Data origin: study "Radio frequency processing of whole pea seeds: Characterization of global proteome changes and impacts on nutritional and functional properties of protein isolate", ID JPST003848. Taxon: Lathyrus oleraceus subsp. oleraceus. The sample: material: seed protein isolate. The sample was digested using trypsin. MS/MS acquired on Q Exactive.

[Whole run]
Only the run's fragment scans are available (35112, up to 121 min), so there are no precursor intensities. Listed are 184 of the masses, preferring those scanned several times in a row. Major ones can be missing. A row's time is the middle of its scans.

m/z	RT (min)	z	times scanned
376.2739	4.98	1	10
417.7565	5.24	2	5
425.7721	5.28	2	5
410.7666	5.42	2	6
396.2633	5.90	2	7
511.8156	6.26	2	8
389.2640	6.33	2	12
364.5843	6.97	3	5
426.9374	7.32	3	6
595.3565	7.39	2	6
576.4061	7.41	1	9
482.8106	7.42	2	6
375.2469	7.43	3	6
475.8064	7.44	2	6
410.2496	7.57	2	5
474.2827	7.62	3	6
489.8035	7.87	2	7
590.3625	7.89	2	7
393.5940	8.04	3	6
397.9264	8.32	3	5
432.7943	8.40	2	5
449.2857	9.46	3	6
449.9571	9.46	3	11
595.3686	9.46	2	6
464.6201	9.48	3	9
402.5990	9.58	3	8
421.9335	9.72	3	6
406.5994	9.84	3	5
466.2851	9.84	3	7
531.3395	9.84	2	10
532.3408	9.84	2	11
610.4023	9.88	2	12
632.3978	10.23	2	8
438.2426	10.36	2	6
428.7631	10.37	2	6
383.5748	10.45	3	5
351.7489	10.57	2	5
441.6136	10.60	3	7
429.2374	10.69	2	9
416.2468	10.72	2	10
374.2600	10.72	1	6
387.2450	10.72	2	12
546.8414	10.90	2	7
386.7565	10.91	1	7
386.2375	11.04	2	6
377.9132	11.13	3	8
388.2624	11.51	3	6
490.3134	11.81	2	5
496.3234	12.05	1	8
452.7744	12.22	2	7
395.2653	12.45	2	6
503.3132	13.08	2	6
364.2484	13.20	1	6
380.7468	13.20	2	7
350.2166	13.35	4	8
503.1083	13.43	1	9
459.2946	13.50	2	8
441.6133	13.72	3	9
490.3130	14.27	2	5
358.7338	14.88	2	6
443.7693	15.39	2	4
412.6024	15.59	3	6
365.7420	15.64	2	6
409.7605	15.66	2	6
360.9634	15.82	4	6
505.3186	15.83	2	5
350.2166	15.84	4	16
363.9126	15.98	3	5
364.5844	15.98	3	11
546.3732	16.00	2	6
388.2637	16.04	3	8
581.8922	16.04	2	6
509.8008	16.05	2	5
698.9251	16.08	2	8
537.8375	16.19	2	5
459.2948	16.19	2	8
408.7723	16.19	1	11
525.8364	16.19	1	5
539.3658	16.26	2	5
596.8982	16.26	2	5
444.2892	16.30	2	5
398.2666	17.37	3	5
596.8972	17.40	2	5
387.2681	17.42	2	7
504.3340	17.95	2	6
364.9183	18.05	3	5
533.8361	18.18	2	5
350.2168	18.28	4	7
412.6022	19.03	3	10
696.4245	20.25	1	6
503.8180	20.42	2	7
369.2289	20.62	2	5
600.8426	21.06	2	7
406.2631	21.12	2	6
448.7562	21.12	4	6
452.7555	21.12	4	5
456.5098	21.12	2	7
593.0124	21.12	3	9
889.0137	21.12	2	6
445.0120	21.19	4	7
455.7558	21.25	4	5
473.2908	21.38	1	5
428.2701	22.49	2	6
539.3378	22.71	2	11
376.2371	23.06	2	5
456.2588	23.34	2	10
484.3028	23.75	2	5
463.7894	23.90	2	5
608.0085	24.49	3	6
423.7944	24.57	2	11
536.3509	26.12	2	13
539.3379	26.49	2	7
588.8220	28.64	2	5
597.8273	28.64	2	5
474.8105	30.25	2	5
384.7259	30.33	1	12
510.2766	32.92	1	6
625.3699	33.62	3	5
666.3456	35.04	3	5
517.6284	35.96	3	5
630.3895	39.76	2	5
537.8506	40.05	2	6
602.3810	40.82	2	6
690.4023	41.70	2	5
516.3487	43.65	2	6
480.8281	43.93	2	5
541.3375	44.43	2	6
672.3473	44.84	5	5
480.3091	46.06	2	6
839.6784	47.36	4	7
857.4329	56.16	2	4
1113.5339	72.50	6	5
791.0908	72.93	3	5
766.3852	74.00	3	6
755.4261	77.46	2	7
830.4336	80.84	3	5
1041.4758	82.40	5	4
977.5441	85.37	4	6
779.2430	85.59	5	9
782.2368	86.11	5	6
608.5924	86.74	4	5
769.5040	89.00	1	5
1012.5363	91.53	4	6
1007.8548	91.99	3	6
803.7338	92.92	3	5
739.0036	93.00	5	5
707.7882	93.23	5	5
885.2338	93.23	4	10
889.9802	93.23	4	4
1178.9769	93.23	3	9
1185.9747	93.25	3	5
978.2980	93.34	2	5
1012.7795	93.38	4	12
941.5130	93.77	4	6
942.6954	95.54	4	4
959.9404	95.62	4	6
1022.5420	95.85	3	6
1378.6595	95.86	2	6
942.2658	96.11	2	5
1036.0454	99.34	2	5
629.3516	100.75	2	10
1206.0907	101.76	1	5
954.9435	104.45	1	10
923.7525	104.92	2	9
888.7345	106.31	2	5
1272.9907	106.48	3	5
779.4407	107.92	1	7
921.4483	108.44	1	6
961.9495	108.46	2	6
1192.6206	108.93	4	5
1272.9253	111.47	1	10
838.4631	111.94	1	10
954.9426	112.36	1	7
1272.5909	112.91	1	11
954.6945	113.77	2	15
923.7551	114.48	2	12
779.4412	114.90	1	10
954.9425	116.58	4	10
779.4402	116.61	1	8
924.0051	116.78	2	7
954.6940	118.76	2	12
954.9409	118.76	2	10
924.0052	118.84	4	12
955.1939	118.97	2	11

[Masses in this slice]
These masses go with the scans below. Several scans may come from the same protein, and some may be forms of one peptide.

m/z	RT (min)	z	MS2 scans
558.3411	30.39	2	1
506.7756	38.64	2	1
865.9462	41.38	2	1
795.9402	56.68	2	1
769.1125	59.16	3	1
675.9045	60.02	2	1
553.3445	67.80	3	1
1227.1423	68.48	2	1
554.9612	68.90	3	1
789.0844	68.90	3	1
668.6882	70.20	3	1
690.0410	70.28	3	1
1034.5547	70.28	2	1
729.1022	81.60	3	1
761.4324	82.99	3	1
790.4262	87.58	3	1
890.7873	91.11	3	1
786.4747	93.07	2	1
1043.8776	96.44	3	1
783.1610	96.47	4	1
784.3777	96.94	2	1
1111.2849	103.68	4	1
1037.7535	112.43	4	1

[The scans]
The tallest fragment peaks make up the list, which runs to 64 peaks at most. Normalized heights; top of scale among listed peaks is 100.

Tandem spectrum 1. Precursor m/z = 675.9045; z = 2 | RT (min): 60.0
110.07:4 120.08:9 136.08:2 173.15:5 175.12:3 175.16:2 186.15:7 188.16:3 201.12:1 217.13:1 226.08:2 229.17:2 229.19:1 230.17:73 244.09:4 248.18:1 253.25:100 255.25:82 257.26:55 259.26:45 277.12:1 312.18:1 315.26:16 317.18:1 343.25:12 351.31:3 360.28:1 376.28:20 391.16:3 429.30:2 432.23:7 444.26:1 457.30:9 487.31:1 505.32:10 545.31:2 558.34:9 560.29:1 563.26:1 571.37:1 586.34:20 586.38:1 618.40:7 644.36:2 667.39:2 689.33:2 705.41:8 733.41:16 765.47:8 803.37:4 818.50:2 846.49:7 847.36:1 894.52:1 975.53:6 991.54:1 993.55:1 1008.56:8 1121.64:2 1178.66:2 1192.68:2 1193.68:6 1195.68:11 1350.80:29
Sequences that fit:
1. [+229.1629]-LNEFLEK[+229.1629] (prob. 99%)
From: 2-oxoadipate dioxygenase/decarboxylase (KIW84_023640, A0A9D5BBF7)
What each peak is:
376.28 → y_1
505.32 → y_2
618.40 → y_3
765.47 → y_4
894.52 → y_5
1008.56 → y_6
343.25 → b_1
457.30 → b_2
586.34 → b_3
733.41 → b_4
846.49 → b_5
975.53 → b_6
487.31 → y_2-H2O
315.26 → a_1
429.30 → a_2
558.34 → a_3
705.41 → a_4
818.50 → a_5
667.39 → prec-NH3++
1350.80 → prec
391.16 → int. NEF
120.08 → immonium F
230.17 → whole tag

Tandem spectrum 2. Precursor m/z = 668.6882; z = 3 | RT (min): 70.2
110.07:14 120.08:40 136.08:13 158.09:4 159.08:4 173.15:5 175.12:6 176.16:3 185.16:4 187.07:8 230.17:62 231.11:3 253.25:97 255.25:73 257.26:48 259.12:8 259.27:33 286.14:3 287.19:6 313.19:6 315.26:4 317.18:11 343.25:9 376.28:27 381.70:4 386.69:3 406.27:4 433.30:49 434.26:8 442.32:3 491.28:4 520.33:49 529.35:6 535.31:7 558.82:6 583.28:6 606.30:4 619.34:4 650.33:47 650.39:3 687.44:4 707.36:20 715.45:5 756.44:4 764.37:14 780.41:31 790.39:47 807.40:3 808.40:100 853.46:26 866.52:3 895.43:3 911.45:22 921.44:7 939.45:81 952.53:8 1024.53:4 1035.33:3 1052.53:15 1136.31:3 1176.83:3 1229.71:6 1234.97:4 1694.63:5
Sequences that fit:
1. [+229.1629]-GFTDGTMIVGEFSGK[+229.1629] (prob. 99%)
From: leucine--tRNA ligase (KIW84_054755, A0A9D5AIW8)
What each peak is:
376.28 → y_1
433.30 → y_2
520.33 → y_3
853.46 → y_6
952.53 → y_7
287.19 → b_1
434.26 → b_2
535.31 → b_3
650.33 → b_4
707.36 → b_5
808.40 → b_6
939.45 → b_7
1052.53 → b_8
790.39 → b_6-H2O
921.44 → b_7-H2O
406.27 → a_2
780.41 → a_6
911.45 → a_7
1024.53 → a_8
159.08 → int. GT
187.07 → int. GE
286.14 → int. VGE
120.08 → immonium F
230.17 → whole tag

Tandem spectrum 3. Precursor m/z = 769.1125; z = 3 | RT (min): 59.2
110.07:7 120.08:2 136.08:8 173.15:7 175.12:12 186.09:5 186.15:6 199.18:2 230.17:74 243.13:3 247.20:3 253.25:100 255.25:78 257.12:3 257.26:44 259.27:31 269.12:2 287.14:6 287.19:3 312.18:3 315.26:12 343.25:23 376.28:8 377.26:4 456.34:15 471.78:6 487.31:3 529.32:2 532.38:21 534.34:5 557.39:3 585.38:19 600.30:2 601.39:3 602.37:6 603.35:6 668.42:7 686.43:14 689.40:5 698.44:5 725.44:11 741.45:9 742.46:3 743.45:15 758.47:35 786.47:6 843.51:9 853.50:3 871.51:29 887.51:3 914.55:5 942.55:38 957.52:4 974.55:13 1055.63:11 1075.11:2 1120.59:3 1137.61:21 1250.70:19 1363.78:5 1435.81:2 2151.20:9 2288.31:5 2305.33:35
Sequences that fit:
1. [+229.1629]-LLETGQAIIYSEPEK[+229.1629]R (prob. 99%)
From: leucine--tRNA ligase (KIW84_054755, A0A9D5AIW8)
What each peak is:
175.12 → y_1
532.38 → y_2
758.47 → y_4
887.51 → y_5
974.55 → y_6
1137.61 → y_7
1250.70 → y_8
1363.78 → y_9
343.25 → b_1
456.34 → b_2
585.38 → b_3
686.43 → b_4
743.45 → b_5
871.51 → b_6
942.55 → b_7
1055.63 → b_8
741.45 → y_4-NH3
957.52 → y_6-NH3
1120.59 → y_7-NH3
668.42 → b_4-H2O
725.44 → b_5-H2O
853.50 → b_6-H2O
315.26 → a_1
557.39 → a_3
843.51 → a_6
914.55 → a_7
2305.33 → prec
186.09 → int. GQ
243.13 → int. LE
257.12 → int. GQA
269.12 → int. TGQ-H2O
287.14 → int. TGQ
487.31 → int. EK[+229.1629]
136.08 → immonium Y
230.17 → whole tag

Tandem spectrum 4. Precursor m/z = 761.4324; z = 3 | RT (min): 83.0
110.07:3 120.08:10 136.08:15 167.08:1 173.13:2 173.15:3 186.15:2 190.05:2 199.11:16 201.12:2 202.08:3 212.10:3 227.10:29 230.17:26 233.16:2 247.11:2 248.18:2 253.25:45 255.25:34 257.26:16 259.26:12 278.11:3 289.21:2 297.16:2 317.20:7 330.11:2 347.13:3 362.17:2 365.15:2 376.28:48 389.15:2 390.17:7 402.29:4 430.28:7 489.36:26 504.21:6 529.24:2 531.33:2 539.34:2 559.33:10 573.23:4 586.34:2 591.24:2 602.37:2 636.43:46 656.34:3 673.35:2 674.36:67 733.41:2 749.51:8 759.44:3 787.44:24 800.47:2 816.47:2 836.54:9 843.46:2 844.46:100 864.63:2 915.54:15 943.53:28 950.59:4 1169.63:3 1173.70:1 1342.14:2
Sequences that fit:
1. [+229.1629]-SLEDLGVPEYNSIFLK[+229.1629] (prob. 99%)
From: Peptide chain release factor 1 (KIW84_041984, A0A9D5AQ11)
What each peak is:
376.28 → y_1
489.36 → y_2
636.43 → y_3
749.51 → y_4
836.54 → y_5
950.59 → y_6
317.20 → b_1
430.28 → b_2
559.33 → b_3
674.36 → b_4
787.44 → b_5
844.46 → b_6
943.53 → b_7
1169.63 → b_9
656.34 → b_4-H2O
289.21 → a_1
402.29 → a_2
531.33 → a_3
759.44 → a_5
816.47 → a_6
915.54 → a_7
173.13 → int. SI-CO
199.11 → int. PE-CO
201.12 → int. SI
202.08 → int. NS
227.10 → int. PE
278.11 → int. YN
347.13 → int. YNS-H2O
365.15 → int. YNS
390.17 → int. PEY
504.21 → int. PEYN
591.24 → int. PEYNS
120.08 → immonium F
136.08 → immonium Y
230.17 → whole tag

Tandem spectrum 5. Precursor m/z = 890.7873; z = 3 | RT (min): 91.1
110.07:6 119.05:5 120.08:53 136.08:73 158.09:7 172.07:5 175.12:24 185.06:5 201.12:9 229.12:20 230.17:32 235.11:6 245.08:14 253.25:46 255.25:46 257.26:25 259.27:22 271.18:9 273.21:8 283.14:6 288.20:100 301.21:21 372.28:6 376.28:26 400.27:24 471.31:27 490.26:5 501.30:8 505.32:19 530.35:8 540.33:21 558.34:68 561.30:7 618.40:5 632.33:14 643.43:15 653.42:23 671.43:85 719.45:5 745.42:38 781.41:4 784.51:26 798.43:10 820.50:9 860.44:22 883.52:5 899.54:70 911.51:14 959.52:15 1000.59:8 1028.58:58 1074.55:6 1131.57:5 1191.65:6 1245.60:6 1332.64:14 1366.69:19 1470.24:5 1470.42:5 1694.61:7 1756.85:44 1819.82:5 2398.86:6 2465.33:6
Sequences that fit:
1. [+229.1629]-AVASLIDEYFSNGDVDLAASDLR (prob. 99%)
From: Peptide chain release factor 1 (KIW84_041984, A0A9D5AQ11)
What each peak is:
175.12 → y_1
288.20 → y_2
490.26 → y_4
561.30 → y_5
632.33 → y_6
745.42 → y_7
860.44 → y_8
959.52 → y_9
1074.55 → y_10
1131.57 → y_11
1245.60 → y_12
1332.64 → y_13
301.21 → b_1
400.27 → b_2
471.31 → b_3
558.34 → b_4
671.43 → b_5
784.51 → b_6
899.54 → b_7
1028.58 → b_8
1191.65 → b_9
158.09 → y_1-NH3
271.18 → y_2-NH3
540.33 → b_4-H2O
653.42 → b_5-H2O
273.21 → a_1
372.28 → a_2
530.35 → a_4
643.43 → a_5
1000.59 → a_8
172.07 → int. NG
201.12 → int. SL
229.12 → int. ID
235.11 → int. FS
245.08 → int. DE
120.08 → immonium F
136.08 → immonium Y
230.17 → whole tag

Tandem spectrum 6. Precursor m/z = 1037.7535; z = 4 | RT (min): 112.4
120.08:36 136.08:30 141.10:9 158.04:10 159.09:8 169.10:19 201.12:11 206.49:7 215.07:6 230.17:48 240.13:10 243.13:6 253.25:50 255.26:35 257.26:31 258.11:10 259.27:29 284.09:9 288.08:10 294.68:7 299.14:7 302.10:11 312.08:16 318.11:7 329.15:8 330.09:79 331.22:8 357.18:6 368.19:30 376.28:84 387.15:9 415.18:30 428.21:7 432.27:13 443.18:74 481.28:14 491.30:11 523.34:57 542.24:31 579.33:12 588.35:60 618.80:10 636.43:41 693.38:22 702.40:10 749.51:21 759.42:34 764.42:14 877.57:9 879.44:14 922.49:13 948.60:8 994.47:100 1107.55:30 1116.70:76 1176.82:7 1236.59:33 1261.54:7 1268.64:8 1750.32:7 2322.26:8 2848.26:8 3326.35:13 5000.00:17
Sequences that fit:
1. [+229.1629]-TTFNADDLEVDGDFLYYMADAAVIAFQYGNPDK[+229.1629] (prob. 99%)
From: Serine protease eda2 (KIW84_042964, A0A9D4XE43)
What each peak is:
376.28 → y_1
491.30 → y_2
588.35 → y_3
294.68 → y_3++
702.40 → y_4
759.42 → y_5
922.49 → y_6
1268.64 → y_9
331.22 → b_1
432.27 → b_2
579.33 → b_3
693.38 → b_4
764.42 → b_5
879.44 → b_6
994.47 → b_7
1107.55 → b_8
1236.59 → b_9
258.11 → int. ADA
288.08 → int. DGD
302.10 → int. ADD
318.11 → int. MAD
329.15 → int. ADAA
357.18 → int. DAAV
387.15 → int. VDGD
415.18 → int. ADDL
120.08 → immonium F
136.08 → immonium Y
230.17 → whole tag

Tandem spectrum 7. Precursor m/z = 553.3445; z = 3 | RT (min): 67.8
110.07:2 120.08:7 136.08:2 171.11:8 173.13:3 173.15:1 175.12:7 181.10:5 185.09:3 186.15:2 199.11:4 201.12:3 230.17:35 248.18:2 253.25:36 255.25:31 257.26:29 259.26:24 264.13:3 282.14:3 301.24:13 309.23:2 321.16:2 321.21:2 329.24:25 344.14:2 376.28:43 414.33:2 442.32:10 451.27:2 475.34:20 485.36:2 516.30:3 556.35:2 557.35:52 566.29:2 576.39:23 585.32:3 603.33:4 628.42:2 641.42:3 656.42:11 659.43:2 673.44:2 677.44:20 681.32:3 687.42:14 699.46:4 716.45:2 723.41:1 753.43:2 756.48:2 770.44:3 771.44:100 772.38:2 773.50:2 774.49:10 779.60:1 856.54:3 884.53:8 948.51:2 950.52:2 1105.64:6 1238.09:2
Sequences that fit:
1. [+229.1629]-VIDVDLPTTVK[+229.1629] (prob. 99%)
From: Translation elongation factor P/YeiP central domain-containing protein (KIW84_033927, A0A9D4Y1D4)
What each peak is:
376.28 → y_1
475.34 → y_2
576.39 → y_3
677.44 → y_4
774.49 → y_5
329.24 → b_1
442.32 → b_2
557.35 → b_3
656.42 → b_4
771.44 → b_5
884.53 → b_6
659.43 → y_4-H2O
756.48 → y_5-H2O
753.43 → b_5-H2O
301.24 → a_1
414.33 → a_2
628.42 → a_4
856.54 → a_6
171.11 → int. PT-CO
173.13 → int. TV-CO
181.10 → int. PT-H2O
199.11 → int. PT
201.12 → int. TV
230.17 → whole tag

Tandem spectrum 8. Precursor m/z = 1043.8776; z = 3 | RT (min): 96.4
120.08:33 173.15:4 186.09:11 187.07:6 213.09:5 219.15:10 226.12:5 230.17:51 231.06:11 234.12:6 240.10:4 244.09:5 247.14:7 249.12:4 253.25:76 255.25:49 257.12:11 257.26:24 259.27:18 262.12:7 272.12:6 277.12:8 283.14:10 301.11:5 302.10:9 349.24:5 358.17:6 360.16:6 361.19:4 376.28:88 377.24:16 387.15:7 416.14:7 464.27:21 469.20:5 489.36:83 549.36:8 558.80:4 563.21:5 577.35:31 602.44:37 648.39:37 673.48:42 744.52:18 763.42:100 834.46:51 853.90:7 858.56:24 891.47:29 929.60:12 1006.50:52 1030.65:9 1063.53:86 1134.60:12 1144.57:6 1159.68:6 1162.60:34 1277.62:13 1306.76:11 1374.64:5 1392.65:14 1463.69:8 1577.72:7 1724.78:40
Sequences that fit:
1. [+229.1629]-FSLADAGDGVDDANFVFETANAAILK[+229.1629] (prob. 99%)
From: leucine--tRNA ligase (KIW84_054755, A0A9D5AIW8)
What each peak is:
376.28 → y_1
489.36 → y_2
602.44 → y_3
673.48 → y_4
744.52 → y_5
858.56 → y_6
929.60 → y_7
1030.65 → y_8
1159.68 → y_9
1306.76 → y_10
377.24 → b_1
464.27 → b_2
577.35 → b_3
648.39 → b_4
763.42 → b_5
834.46 → b_6
891.47 → b_7
1006.50 → b_8
1063.53 → b_9
1162.60 → b_10
1277.62 → b_11
1392.65 → b_12
1463.69 → b_13
1577.72 → b_14
1724.78 → b_15
1144.57 → b_10-H2O
1374.64 → b_12-H2O
349.24 → a_1
549.36 → a_3
1134.60 → a_10
186.09 → int. AN
187.07 → int. AD
219.15 → int. FV-CO
231.06 → int. DD
234.12 → int. NF-CO
244.09 → int. DAG
247.14 → int. FV
249.12 → int. FE-CO
257.12 → int. ANA
262.12 → int. NF
272.12 → int. DGV
277.12 → int. FE
301.11 → int. DAN
302.10 → int. DDA
358.17 → int. TANA
361.19 → int. NFV
387.15 → int. DGVD
416.14 → int. DDAN
120.08 → immonium F
230.17 → whole tag

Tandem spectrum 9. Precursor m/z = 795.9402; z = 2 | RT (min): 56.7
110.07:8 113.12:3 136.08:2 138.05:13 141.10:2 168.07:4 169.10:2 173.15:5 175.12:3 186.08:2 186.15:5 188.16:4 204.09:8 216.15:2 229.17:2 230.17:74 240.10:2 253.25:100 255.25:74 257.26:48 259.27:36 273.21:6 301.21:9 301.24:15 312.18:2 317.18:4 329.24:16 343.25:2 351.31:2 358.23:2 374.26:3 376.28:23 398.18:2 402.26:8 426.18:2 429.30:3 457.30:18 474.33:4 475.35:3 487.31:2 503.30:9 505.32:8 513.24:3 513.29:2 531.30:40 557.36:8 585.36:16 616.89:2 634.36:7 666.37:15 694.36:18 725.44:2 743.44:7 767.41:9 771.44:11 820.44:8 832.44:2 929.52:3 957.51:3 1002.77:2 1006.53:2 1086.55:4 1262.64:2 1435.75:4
Sequences that fit:
1. [+229.1629]-VQQWWEEK[+229.1629] (prob. 99%)
From: leucine--tRNA ligase (KIW84_054755, A0A9D5AIW8)
What each peak is:
376.28 → y_1
505.32 → y_2
634.36 → y_3
820.44 → y_4
1006.53 → y_5
1262.64 → y_7
329.24 → b_1
457.30 → b_2
585.36 → b_3
771.44 → b_4
957.51 → b_5
1086.55 → b_6
487.31 → y_2-H2O
301.24 → a_1
429.30 → a_2
557.36 → a_3
743.44 → a_4
929.52 → a_5
230.17 → whole tag

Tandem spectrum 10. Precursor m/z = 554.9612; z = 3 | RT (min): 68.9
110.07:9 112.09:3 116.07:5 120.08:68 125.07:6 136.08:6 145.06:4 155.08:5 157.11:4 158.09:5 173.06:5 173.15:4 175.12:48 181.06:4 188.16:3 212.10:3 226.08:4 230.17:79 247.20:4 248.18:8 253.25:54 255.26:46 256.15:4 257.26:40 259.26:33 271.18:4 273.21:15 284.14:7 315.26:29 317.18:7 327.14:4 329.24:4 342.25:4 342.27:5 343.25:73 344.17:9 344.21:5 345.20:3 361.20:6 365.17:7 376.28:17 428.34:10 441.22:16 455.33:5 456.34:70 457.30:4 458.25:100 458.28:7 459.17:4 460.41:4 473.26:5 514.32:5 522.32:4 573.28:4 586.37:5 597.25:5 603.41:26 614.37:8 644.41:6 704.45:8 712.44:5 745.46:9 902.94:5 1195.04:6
Sequences that fit:
1. [+229.1629]-IIFTNGSQDPWR (prob. 90%)
From: Serine protease eda2 (KIW84_042964, A0A9D4XE43)
What each peak is:
175.12 → y_1
361.20 → y_2
458.25 → y_3
573.28 → y_4
343.25 → b_1
456.34 → b_2
603.41 → b_3
704.45 → b_4
157.11 → y_1-H2O
158.09 → y_1-NH3
344.17 → y_2-NH3
441.22 → y_3-NH3
315.26 → a_1
428.34 → a_2
145.06 → int. GS
256.15 → int. PW-CO
284.14 → int. PW
112.09 → immonium R-NH3
120.08 → immonium F
230.17 → whole tag

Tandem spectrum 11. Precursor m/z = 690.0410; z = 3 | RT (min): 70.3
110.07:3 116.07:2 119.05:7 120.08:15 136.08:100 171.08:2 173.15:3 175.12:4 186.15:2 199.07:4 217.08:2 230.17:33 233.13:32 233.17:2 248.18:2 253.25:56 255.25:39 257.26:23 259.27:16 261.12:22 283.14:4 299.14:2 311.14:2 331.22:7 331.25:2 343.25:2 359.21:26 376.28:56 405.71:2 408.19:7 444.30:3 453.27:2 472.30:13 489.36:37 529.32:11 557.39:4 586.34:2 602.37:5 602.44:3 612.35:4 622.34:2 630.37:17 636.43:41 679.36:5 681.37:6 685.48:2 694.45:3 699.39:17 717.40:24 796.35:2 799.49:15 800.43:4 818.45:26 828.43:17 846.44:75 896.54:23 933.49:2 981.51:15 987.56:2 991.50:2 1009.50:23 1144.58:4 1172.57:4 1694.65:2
Sequences that fit:
1. [+229.1629]-ELGTSEYYPYFIK[+229.1629] (prob. 99%)
From: Peptide chain release factor 1 (KIW84_041984, A0A9D5AQ11)
What each peak is:
376.28 → y_1
489.36 → y_2
636.43 → y_3
799.49 → y_4
896.54 → y_5
359.21 → b_1
472.30 → b_2
529.32 → b_3
630.37 → b_4
717.40 → b_5
846.44 → b_6
1009.50 → b_7
1172.57 → b_8
612.35 → b_4-H2O
699.39 → b_5-H2O
828.43 → b_6-H2O
991.50 → b_7-H2O
331.22 → a_1
444.30 → a_2
602.37 → a_4
818.45 → a_6
981.51 → a_7
1144.58 → a_8
199.07 → int. SE-H2O
217.08 → int. SE
233.13 → int. YP-CO
261.12 → int. YP
283.14 → int. YF-CO
311.14 → int. YF
408.19 → int. PYF
120.08 → immonium F
136.08 → immonium Y
230.17 → whole tag

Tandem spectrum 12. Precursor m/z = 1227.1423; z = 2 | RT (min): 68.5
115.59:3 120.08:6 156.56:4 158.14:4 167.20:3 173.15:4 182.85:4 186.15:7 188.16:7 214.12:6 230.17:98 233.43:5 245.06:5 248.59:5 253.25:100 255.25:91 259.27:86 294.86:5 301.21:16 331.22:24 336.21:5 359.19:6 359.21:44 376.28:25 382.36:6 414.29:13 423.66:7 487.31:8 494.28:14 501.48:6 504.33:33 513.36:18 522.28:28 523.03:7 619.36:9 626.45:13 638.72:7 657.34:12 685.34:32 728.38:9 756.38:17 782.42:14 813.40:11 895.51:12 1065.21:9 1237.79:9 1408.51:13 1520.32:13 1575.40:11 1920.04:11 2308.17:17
Sequences that fit:
1. [+229.1629]-EYYAGTFGVNVQIYDQK[+229.1629] (prob. 99%)
From: Serine protease eda2 (KIW84_042964, A0A9D4XE43)
What each peak is:
376.28 → y_1
504.33 → y_2
619.36 → y_3
782.42 → y_4
895.51 → y_5
359.21 → b_1
522.28 → b_2
685.34 → b_3
756.38 → b_4
813.40 → b_5
487.31 → y_2-NH3
331.22 → a_1
494.28 → a_2
657.34 → a_3
728.38 → a_4
120.08 → immonium F
230.17 → whole tag

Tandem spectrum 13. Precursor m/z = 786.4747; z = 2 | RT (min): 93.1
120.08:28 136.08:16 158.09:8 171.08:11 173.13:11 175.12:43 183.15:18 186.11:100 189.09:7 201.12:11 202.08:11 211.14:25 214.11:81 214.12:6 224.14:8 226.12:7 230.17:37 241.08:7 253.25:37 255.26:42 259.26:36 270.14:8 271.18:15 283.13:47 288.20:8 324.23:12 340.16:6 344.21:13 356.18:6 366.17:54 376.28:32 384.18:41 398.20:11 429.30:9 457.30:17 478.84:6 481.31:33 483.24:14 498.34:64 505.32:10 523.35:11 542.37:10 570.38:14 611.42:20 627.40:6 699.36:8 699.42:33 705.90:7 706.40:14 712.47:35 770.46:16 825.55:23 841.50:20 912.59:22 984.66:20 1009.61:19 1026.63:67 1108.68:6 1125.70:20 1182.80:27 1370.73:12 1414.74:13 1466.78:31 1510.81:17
Sequences that fit: unassigned

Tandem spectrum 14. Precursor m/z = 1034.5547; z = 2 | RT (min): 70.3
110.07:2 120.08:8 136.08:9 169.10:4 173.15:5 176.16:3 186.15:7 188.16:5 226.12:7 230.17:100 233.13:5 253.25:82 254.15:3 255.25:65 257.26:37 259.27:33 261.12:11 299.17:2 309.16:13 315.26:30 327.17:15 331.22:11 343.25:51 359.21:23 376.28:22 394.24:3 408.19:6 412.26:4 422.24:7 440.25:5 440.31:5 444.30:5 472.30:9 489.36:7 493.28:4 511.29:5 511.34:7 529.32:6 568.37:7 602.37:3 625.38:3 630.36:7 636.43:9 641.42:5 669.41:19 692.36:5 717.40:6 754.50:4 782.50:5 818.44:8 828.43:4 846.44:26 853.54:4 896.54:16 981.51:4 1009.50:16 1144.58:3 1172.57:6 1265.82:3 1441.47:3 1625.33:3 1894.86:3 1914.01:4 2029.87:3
Same neutral mass as scan 11, at another charge and at about the same time. Recurring here: scan 11's b_5, b_6, b_7, b_8, y_1, y_2, y_3 and y_5.
Sequences that fit:
1. [+229.1629]-ELGTSEYYPYFIK[+229.1629] (prob. 99%)
From: Peptide chain release factor 1 (KIW84_041984, A0A9D5AQ11)
What each peak is:
376.28 → y_1
489.36 → y_2
636.43 → y_3
896.54 → y_5
359.21 → b_1
472.30 → b_2
529.32 → b_3
630.36 → b_4
717.40 → b_5
846.44 → b_6
1009.50 → b_7
1172.57 → b_8
828.43 → b_6-H2O
331.22 → a_1
444.30 → a_2
602.37 → a_4
818.44 → a_6
981.51 → a_7
1144.58 → a_8
408.19 → int. PYF
120.08 → immonium F
136.08 → immonium Y
230.17 → whole tag

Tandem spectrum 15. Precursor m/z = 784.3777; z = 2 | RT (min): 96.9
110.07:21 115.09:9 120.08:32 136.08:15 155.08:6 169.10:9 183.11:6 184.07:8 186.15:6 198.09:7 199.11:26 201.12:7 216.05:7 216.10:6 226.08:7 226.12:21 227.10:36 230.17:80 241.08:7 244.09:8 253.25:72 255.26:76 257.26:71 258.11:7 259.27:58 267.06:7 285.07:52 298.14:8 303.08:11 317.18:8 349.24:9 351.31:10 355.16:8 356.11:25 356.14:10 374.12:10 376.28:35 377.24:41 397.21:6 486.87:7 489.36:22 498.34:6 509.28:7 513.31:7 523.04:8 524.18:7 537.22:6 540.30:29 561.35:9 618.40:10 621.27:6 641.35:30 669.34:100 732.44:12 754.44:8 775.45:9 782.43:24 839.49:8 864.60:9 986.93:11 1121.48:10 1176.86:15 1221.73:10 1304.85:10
Sequences that fit: unassigned

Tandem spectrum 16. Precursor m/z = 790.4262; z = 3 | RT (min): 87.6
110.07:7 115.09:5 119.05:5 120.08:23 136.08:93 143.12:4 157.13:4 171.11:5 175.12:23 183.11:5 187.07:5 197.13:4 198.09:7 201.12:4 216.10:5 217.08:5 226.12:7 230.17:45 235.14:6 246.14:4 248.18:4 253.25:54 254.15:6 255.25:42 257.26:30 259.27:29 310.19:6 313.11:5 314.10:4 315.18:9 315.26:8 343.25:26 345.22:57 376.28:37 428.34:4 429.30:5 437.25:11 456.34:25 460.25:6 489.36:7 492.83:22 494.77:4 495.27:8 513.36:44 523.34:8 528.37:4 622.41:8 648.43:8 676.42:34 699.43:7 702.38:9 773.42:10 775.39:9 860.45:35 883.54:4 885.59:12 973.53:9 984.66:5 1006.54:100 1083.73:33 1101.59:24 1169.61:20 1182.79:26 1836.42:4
Sequences that fit:
1. [+229.1629]-LIGYNTDYVGAISAIEDGLR (prob. 99%)
From: shikimate dehydrogenase (NADP(+)) (KIW84_072864, A0A9D4VM40)
What each peak is:
175.12 → y_1
345.22 → y_3
460.25 → y_4
702.38 → y_6
773.42 → y_7
860.45 → y_8
973.53 → y_9
1101.59 → y_11
343.25 → b_1
456.34 → b_2
513.36 → b_3
676.42 → b_4
1006.54 → b_7
1169.61 → b_8
315.26 → a_1
428.34 → a_2
648.43 → a_4
143.12 → int. IG-CO
171.11 → int. IG
183.11 → int. IS-H2O
198.09 → int. NT-H2O
201.12 → int. IS
216.10 → int. NT
217.08 → int. TD
136.08 → immonium Y
230.17 → whole tag

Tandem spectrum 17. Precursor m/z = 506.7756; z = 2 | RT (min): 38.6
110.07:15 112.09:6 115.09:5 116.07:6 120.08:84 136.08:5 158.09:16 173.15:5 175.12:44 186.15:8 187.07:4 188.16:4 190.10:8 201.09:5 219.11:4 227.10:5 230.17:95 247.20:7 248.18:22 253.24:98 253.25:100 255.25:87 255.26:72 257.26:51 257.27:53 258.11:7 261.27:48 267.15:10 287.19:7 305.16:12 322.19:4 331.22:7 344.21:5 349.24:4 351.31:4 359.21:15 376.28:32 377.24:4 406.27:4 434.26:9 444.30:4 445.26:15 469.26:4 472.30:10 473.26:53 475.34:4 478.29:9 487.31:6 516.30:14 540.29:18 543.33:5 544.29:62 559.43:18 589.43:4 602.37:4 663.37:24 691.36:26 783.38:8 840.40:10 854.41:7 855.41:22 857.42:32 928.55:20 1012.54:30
Sequences that fit:
1. [+229.1629]-GGEAFFR (prob. 99%)
From: 2-oxoadipate dioxygenase/decarboxylase (KIW84_023640, A0A9D5BBF7)
What each peak is:
175.12 → y_1
322.19 → y_2
469.26 → y_3
540.29 → y_4
287.19 → b_1
344.21 → b_2
473.26 → b_3
544.29 → b_4
691.36 → b_5
158.09 → y_1-NH3
305.16 → y_2-NH3
445.26 → a_3
516.30 → a_4
663.37 → a_5
1012.54 → prec
258.11 → int. GEA
112.09 → immonium R-NH3
120.08 → immonium F
230.17 → whole tag

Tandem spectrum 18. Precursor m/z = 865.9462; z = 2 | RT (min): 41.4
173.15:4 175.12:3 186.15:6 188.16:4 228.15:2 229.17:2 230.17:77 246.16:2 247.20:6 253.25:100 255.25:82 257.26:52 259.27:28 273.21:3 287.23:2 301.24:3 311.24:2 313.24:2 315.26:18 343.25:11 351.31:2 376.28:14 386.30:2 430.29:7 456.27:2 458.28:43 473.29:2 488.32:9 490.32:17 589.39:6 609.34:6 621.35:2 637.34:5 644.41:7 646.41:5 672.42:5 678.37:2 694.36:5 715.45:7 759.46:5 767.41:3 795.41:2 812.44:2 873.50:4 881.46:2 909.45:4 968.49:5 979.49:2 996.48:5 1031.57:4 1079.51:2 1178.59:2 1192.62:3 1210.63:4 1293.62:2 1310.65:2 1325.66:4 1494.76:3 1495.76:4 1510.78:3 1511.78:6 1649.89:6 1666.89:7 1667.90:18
Sequences that fit: no confident match

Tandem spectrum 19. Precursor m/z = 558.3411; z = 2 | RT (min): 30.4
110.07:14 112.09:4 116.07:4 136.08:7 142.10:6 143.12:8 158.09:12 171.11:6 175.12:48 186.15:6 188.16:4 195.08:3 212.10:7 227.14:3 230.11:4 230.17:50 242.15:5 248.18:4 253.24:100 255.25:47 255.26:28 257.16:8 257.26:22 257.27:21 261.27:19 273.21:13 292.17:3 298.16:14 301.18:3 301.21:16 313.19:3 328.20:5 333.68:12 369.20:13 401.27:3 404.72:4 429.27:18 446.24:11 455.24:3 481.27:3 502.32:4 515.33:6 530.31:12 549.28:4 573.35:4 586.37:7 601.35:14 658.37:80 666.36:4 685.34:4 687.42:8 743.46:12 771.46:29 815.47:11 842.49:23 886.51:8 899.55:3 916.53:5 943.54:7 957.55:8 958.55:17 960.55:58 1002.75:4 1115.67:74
Sequences that fit:
1. [+229.1629]-AQTAGIAVR (prob. 99%)
From: Peptide chain release factor 1 (KIW84_041984, A0A9D5AQ11)
What each peak is:
175.12 → y_1
515.33 → y_5
586.37 → y_6
687.42 → y_7
815.47 → y_8
301.21 → b_1
429.27 → b_2
530.31 → b_3
601.35 → b_4
658.37 → b_5
771.46 → b_6
842.49 → b_7
158.09 → y_1-NH3
257.16 → y_2-NH3
328.20 → y_3-NH3
273.21 → a_1
401.27 → a_2
502.32 → a_3
573.35 → a_4
743.46 → a_6
1115.67 → prec
212.10 → int. TAG-H2O
230.11 → int. TAG
242.15 → int. AGI
313.19 → int. AGIA
112.09 → immonium R-NH3
230.17 → whole tag

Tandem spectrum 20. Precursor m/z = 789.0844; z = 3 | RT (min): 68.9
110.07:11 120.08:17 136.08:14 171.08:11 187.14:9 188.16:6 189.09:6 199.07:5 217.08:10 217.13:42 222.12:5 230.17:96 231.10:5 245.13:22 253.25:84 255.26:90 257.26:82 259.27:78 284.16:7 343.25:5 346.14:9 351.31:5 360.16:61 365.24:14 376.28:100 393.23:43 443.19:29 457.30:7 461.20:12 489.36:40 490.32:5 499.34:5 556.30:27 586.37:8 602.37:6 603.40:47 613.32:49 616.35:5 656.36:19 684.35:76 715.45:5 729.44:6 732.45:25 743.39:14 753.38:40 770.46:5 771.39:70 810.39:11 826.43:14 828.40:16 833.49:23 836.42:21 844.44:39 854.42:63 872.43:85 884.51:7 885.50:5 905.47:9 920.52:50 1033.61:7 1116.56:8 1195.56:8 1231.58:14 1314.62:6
Sequences that fit:
1. [+229.1629]-YYGASTPFDTLSTENLK[+229.1629] (prob. 99%)
From: Serine protease eda2 (KIW84_042964, A0A9D4XE43)
What each peak is:
376.28 → y_1
489.36 → y_2
603.40 → y_3
732.45 → y_4
833.49 → y_5
920.52 → y_6
1033.61 → y_7
905.47 → y_15++
393.23 → b_1
556.30 → b_2
613.32 → b_3
684.35 → b_4
771.39 → b_5
872.43 → b_6
1116.56 → b_8
1231.58 → b_9
586.37 → y_3-NH3
753.38 → b_5-H2O
854.42 → b_6-H2O
1314.62 → b_10-H2O
365.24 → a_1
656.36 → a_4
743.39 → a_5
844.44 → a_6
171.08 → int. ST-H2O
189.09 → int. ST
199.07 → int. DT-H2O
217.08 → int. DT
217.13 → int. PF-CO
231.10 → int. TE
245.13 → int. PF
360.16 → int. PFD
461.20 → int. TPFD
120.08 → immonium F
136.08 → immonium Y
230.17 → whole tag

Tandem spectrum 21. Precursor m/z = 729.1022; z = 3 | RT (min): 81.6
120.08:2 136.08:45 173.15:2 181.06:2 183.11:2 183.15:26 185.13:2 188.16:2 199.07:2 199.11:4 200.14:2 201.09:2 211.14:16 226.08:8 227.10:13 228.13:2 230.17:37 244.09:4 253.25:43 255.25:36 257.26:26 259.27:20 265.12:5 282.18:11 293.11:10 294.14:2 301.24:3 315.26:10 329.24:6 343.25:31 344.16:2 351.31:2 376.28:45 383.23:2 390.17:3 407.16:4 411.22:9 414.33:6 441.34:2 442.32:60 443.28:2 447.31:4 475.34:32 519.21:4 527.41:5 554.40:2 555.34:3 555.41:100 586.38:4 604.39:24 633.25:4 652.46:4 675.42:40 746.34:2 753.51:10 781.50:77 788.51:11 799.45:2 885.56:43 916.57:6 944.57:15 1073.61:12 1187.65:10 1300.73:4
Sequences that fit:
1. [+229.1629]-LVLPEYENLPLAEVK[+229.1629] (prob. 99%)
From: 2-oxoadipate dioxygenase/decarboxylase (KIW84_023640, A0A9D5BBF7)
What each peak is:
376.28 → y_1
475.34 → y_2
604.39 → y_3
675.42 → y_4
788.51 → y_5
885.56 → y_6
443.28 → y_6++
343.25 → b_1
442.32 → b_2
555.41 → b_3
652.46 → b_4
781.50 → b_5
944.57 → b_6
1073.61 → b_7
1187.65 → b_8
1300.73 → b_9
586.38 → y_3-H2O
315.26 → a_1
414.33 → a_2
527.41 → a_3
753.51 → a_5
916.57 → a_6
183.15 → int. LP-CO
185.13 → int. LA
199.11 → int. PE-CO
200.14 → int. NL-CO
201.09 → int. AE
211.14 → int. LP
226.08 → int. EN-H2O
227.10 → int. PE
228.13 → int. NL
244.09 → int. EN
265.12 → int. EY-CO
282.18 → int. PLA
293.11 → int. EY
390.17 → int. PEY
407.16 → int. YEN
411.22 → int. PLAE
519.21 → int. PEYE
633.25 → int. PEYEN
746.34 → int. PEYENL
136.08 → immonium Y
230.17 → whole tag

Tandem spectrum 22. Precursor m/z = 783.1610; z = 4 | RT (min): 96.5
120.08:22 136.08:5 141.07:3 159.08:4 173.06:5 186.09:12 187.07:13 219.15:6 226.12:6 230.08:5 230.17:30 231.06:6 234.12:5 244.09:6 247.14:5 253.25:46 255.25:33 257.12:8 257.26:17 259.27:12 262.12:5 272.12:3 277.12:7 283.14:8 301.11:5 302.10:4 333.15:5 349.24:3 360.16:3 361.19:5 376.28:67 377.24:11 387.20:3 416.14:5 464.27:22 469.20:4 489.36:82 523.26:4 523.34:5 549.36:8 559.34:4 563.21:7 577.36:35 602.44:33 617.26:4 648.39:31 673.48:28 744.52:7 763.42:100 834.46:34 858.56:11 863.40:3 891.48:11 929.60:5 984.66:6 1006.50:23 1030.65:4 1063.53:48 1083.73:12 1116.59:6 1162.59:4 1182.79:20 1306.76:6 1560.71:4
Same neutral mass as scan 8, in a different charge state and at about the same time. Recurring here: that scan's y_2, y_3, y_4, y_5, y_6, y_7, y_8 and y_10.
Sequences that fit:
1. [+229.1629]-FSLADAGDGVDDANFVFETANAAILK[+229.1629] (prob. 99%)
From: leucine--tRNA ligase (KIW84_054755, A0A9D5AIW8)
What each peak is:
376.28 → y_1
489.36 → y_2
602.44 → y_3
673.48 → y_4
744.52 → y_5
858.56 → y_6
929.60 → y_7
1030.65 → y_8
1306.76 → y_10
377.24 → b_1
464.27 → b_2
577.36 → b_3
648.39 → b_4
763.42 → b_5
834.46 → b_6
891.48 → b_7
1006.50 → b_8
1063.53 → b_9
1162.59 → b_10
559.34 → b_3-H2O
1560.71 → b_14-NH3
349.24 → a_1
549.36 → a_3
159.08 → int. AD-CO
173.06 → int. GD
186.09 → int. AN
187.07 → int. AD
219.15 → int. FV-CO
230.08 → int. GDG
231.06 → int. DD
234.12 → int. NF-CO
244.09 → int. DAG
247.14 → int. FV
257.12 → int. ANA
262.12 → int. NF
272.12 → int. DGV
277.12 → int. FE
301.11 → int. DAN
302.10 → int. DDA
333.15 → int. ANF
361.19 → int. NFV
416.14 → int. DDAN
120.08 → immonium F
230.17 → whole tag

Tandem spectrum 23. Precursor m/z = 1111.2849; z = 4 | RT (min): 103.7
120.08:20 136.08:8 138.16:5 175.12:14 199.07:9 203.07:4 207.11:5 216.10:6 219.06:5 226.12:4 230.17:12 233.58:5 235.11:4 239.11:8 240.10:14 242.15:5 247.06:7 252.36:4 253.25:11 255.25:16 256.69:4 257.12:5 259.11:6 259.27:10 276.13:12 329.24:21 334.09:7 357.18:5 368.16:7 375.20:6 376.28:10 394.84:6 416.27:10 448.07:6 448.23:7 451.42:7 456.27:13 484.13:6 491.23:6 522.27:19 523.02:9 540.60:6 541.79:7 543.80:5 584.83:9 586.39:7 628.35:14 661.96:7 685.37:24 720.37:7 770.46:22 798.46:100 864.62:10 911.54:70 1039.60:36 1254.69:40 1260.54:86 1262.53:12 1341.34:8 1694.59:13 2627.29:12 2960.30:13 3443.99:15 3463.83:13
Sequences that fit:
1. [+229.1629]-VSPDGLLQQSSTVADSVSFQFADGVTESVPC[+45.9877]SYIEFAER as its M+1 isotope (prob. 85%)
2. something else (prob. 15%)
From: 2-oxoadipate dioxygenase/decarboxylase (KIW84_023640, A0A9D5BBF7)
What each peak is:
175.12 → y_1
375.20 → y_3
522.27 → y_4
1260.54 → y_10
329.24 → b_1
416.27 → b_2
628.35 → b_4
685.37 → b_5
798.46 → b_6
911.54 → b_7
1039.60 → b_8
1254.69 → b_10
770.46 → a_6
203.07 → int. DS
207.11 → int. SF-CO
216.10 → int. QS
219.06 → int. PC[+45.9877]-CO
235.11 → int. SF
242.15 → int. LQ
247.06 → int. PC[+45.9877]
257.12 → int. QQ
276.13 → int. FQ
334.09 → int. PC[+45.9877]S
120.08 → immonium F
136.08 → immonium Y
230.17 → whole tag

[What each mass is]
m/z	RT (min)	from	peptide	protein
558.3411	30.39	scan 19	[+229.1629]-AQTAGIAVR	Peptide chain release factor 1 (A0A9D5AQ11)
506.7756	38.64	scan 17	[+229.1629]-GGEAFFR	2-oxoadipate dioxygenase/decarboxylase (A0A9D5BBF7)
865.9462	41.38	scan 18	unlabelled	-
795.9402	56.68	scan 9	[+229.1629]-VQQWWEEK[+229.1629]	leucine--tRNA ligase (A0A9D5AIW8)
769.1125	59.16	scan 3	[+229.1629]-LLETGQAIIYSEPEK[+229.1629]R	leucine--tRNA ligase (A0A9D5AIW8)
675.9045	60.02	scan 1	[+229.1629]-LNEFLEK[+229.1629]	2-oxoadipate dioxygenase/decarboxylase (A0A9D5BBF7)
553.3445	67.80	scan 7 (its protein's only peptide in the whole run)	[+229.1629]-VIDVDLPTTVK[+229.1629]	Translation elongation factor P/YeiP central domain-containing protein (A0A9D4Y1D4) (rests on one peptide)
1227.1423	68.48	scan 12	[+229.1629]-EYYAGTFGVNVQIYDQK[+229.1629]	Serine protease eda2 (A0A9D4XE43)
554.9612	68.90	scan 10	[+229.1629]-IIFTNGSQDPWR	Serine protease eda2 (A0A9D4XE43)
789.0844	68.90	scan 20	[+229.1629]-YYGASTPFDTLSTENLK[+229.1629]	Serine protease eda2 (A0A9D4XE43)
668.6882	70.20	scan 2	[+229.1629]-GFTDGTMIVGEFSGK[+229.1629]	leucine--tRNA ligase (A0A9D5AIW8)
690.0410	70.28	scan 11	[+229.1629]-ELGTSEYYPYFIK[+229.1629]	Peptide chain release factor 1 (A0A9D5AQ11)
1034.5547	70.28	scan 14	[+229.1629]-ELGTSEYYPYFIK[+229.1629]	Peptide chain release factor 1 (A0A9D5AQ11)
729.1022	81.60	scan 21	[+229.1629]-LVLPEYENLPLAEVK[+229.1629]	2-oxoadipate dioxygenase/decarboxylase (A0A9D5BBF7)
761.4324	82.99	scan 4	[+229.1629]-SLEDLGVPEYNSIFLK[+229.1629]	Peptide chain release factor 1 (A0A9D5AQ11)
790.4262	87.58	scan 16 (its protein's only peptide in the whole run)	[+229.1629]-LIGYNTDYVGAISAIEDGLR	shikimate dehydrogenase (NADP(+)) (A0A9D4VM40) (rests on one peptide)
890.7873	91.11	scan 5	[+229.1629]-AVASLIDEYFSNGDVDLAASDLR	Peptide chain release factor 1 (A0A9D5AQ11)
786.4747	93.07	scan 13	unlabelled	-
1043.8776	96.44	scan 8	[+229.1629]-FSLADAGDGVDDANFVFETANAAILK[+229.1629]	leucine--tRNA ligase (A0A9D5AIW8)
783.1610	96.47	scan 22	[+229.1629]-FSLADAGDGVDDANFVFETANAAILK[+229.1629]	leucine--tRNA ligase (A0A9D5AIW8)
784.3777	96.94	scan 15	unlabelled	-
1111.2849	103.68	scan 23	[+229.1629]-VSPDGLLQQSSTVADSVSFQFADGVTESVPC[+45.9877]SYIEFAER as its M+1 isotope	2-oxoadipate dioxygenase/decarboxylase (A0A9D5BBF7)
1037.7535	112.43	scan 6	[+229.1629]-TTFNADDLEVDGDFLYYMADAAVIAFQYGNPDK[+229.1629]	Serine protease eda2 (A0A9D4XE43)

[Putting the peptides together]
- Scans 1, 17, 21 and 23: 4 peptides of 2-oxoadipate dioxygenase/decarboxylase (KIW84_023640, A0A9D5BBF7). These scans cover residues 65-71, 262-268 and 282-335 of its 365 residues.
- Scans 2, 3, 8, 9 and 22: 4 peptides of leucine--tRNA ligase (KIW84_054755, A0A9D5AIW8). These scans cover residues 52-59, 506-520, 533-548 and 772-797 of its 1121 residues.
- Scans 4, 5, 11, 14 and 19: 4 peptides of Peptide chain release factor 1 (KIW84_041984, A0A9D5AQ11). These scans cover residues 53-61, 128-163 and 446-461 of its 705 residues.
- Scans 6, 10, 12 and 20: 4 peptides of Serine protease eda2 (KIW84_042964, A0A9D4XE43). These scans cover residues 119-135, 248-280, 305-321 and 400-411 of its 487 residues.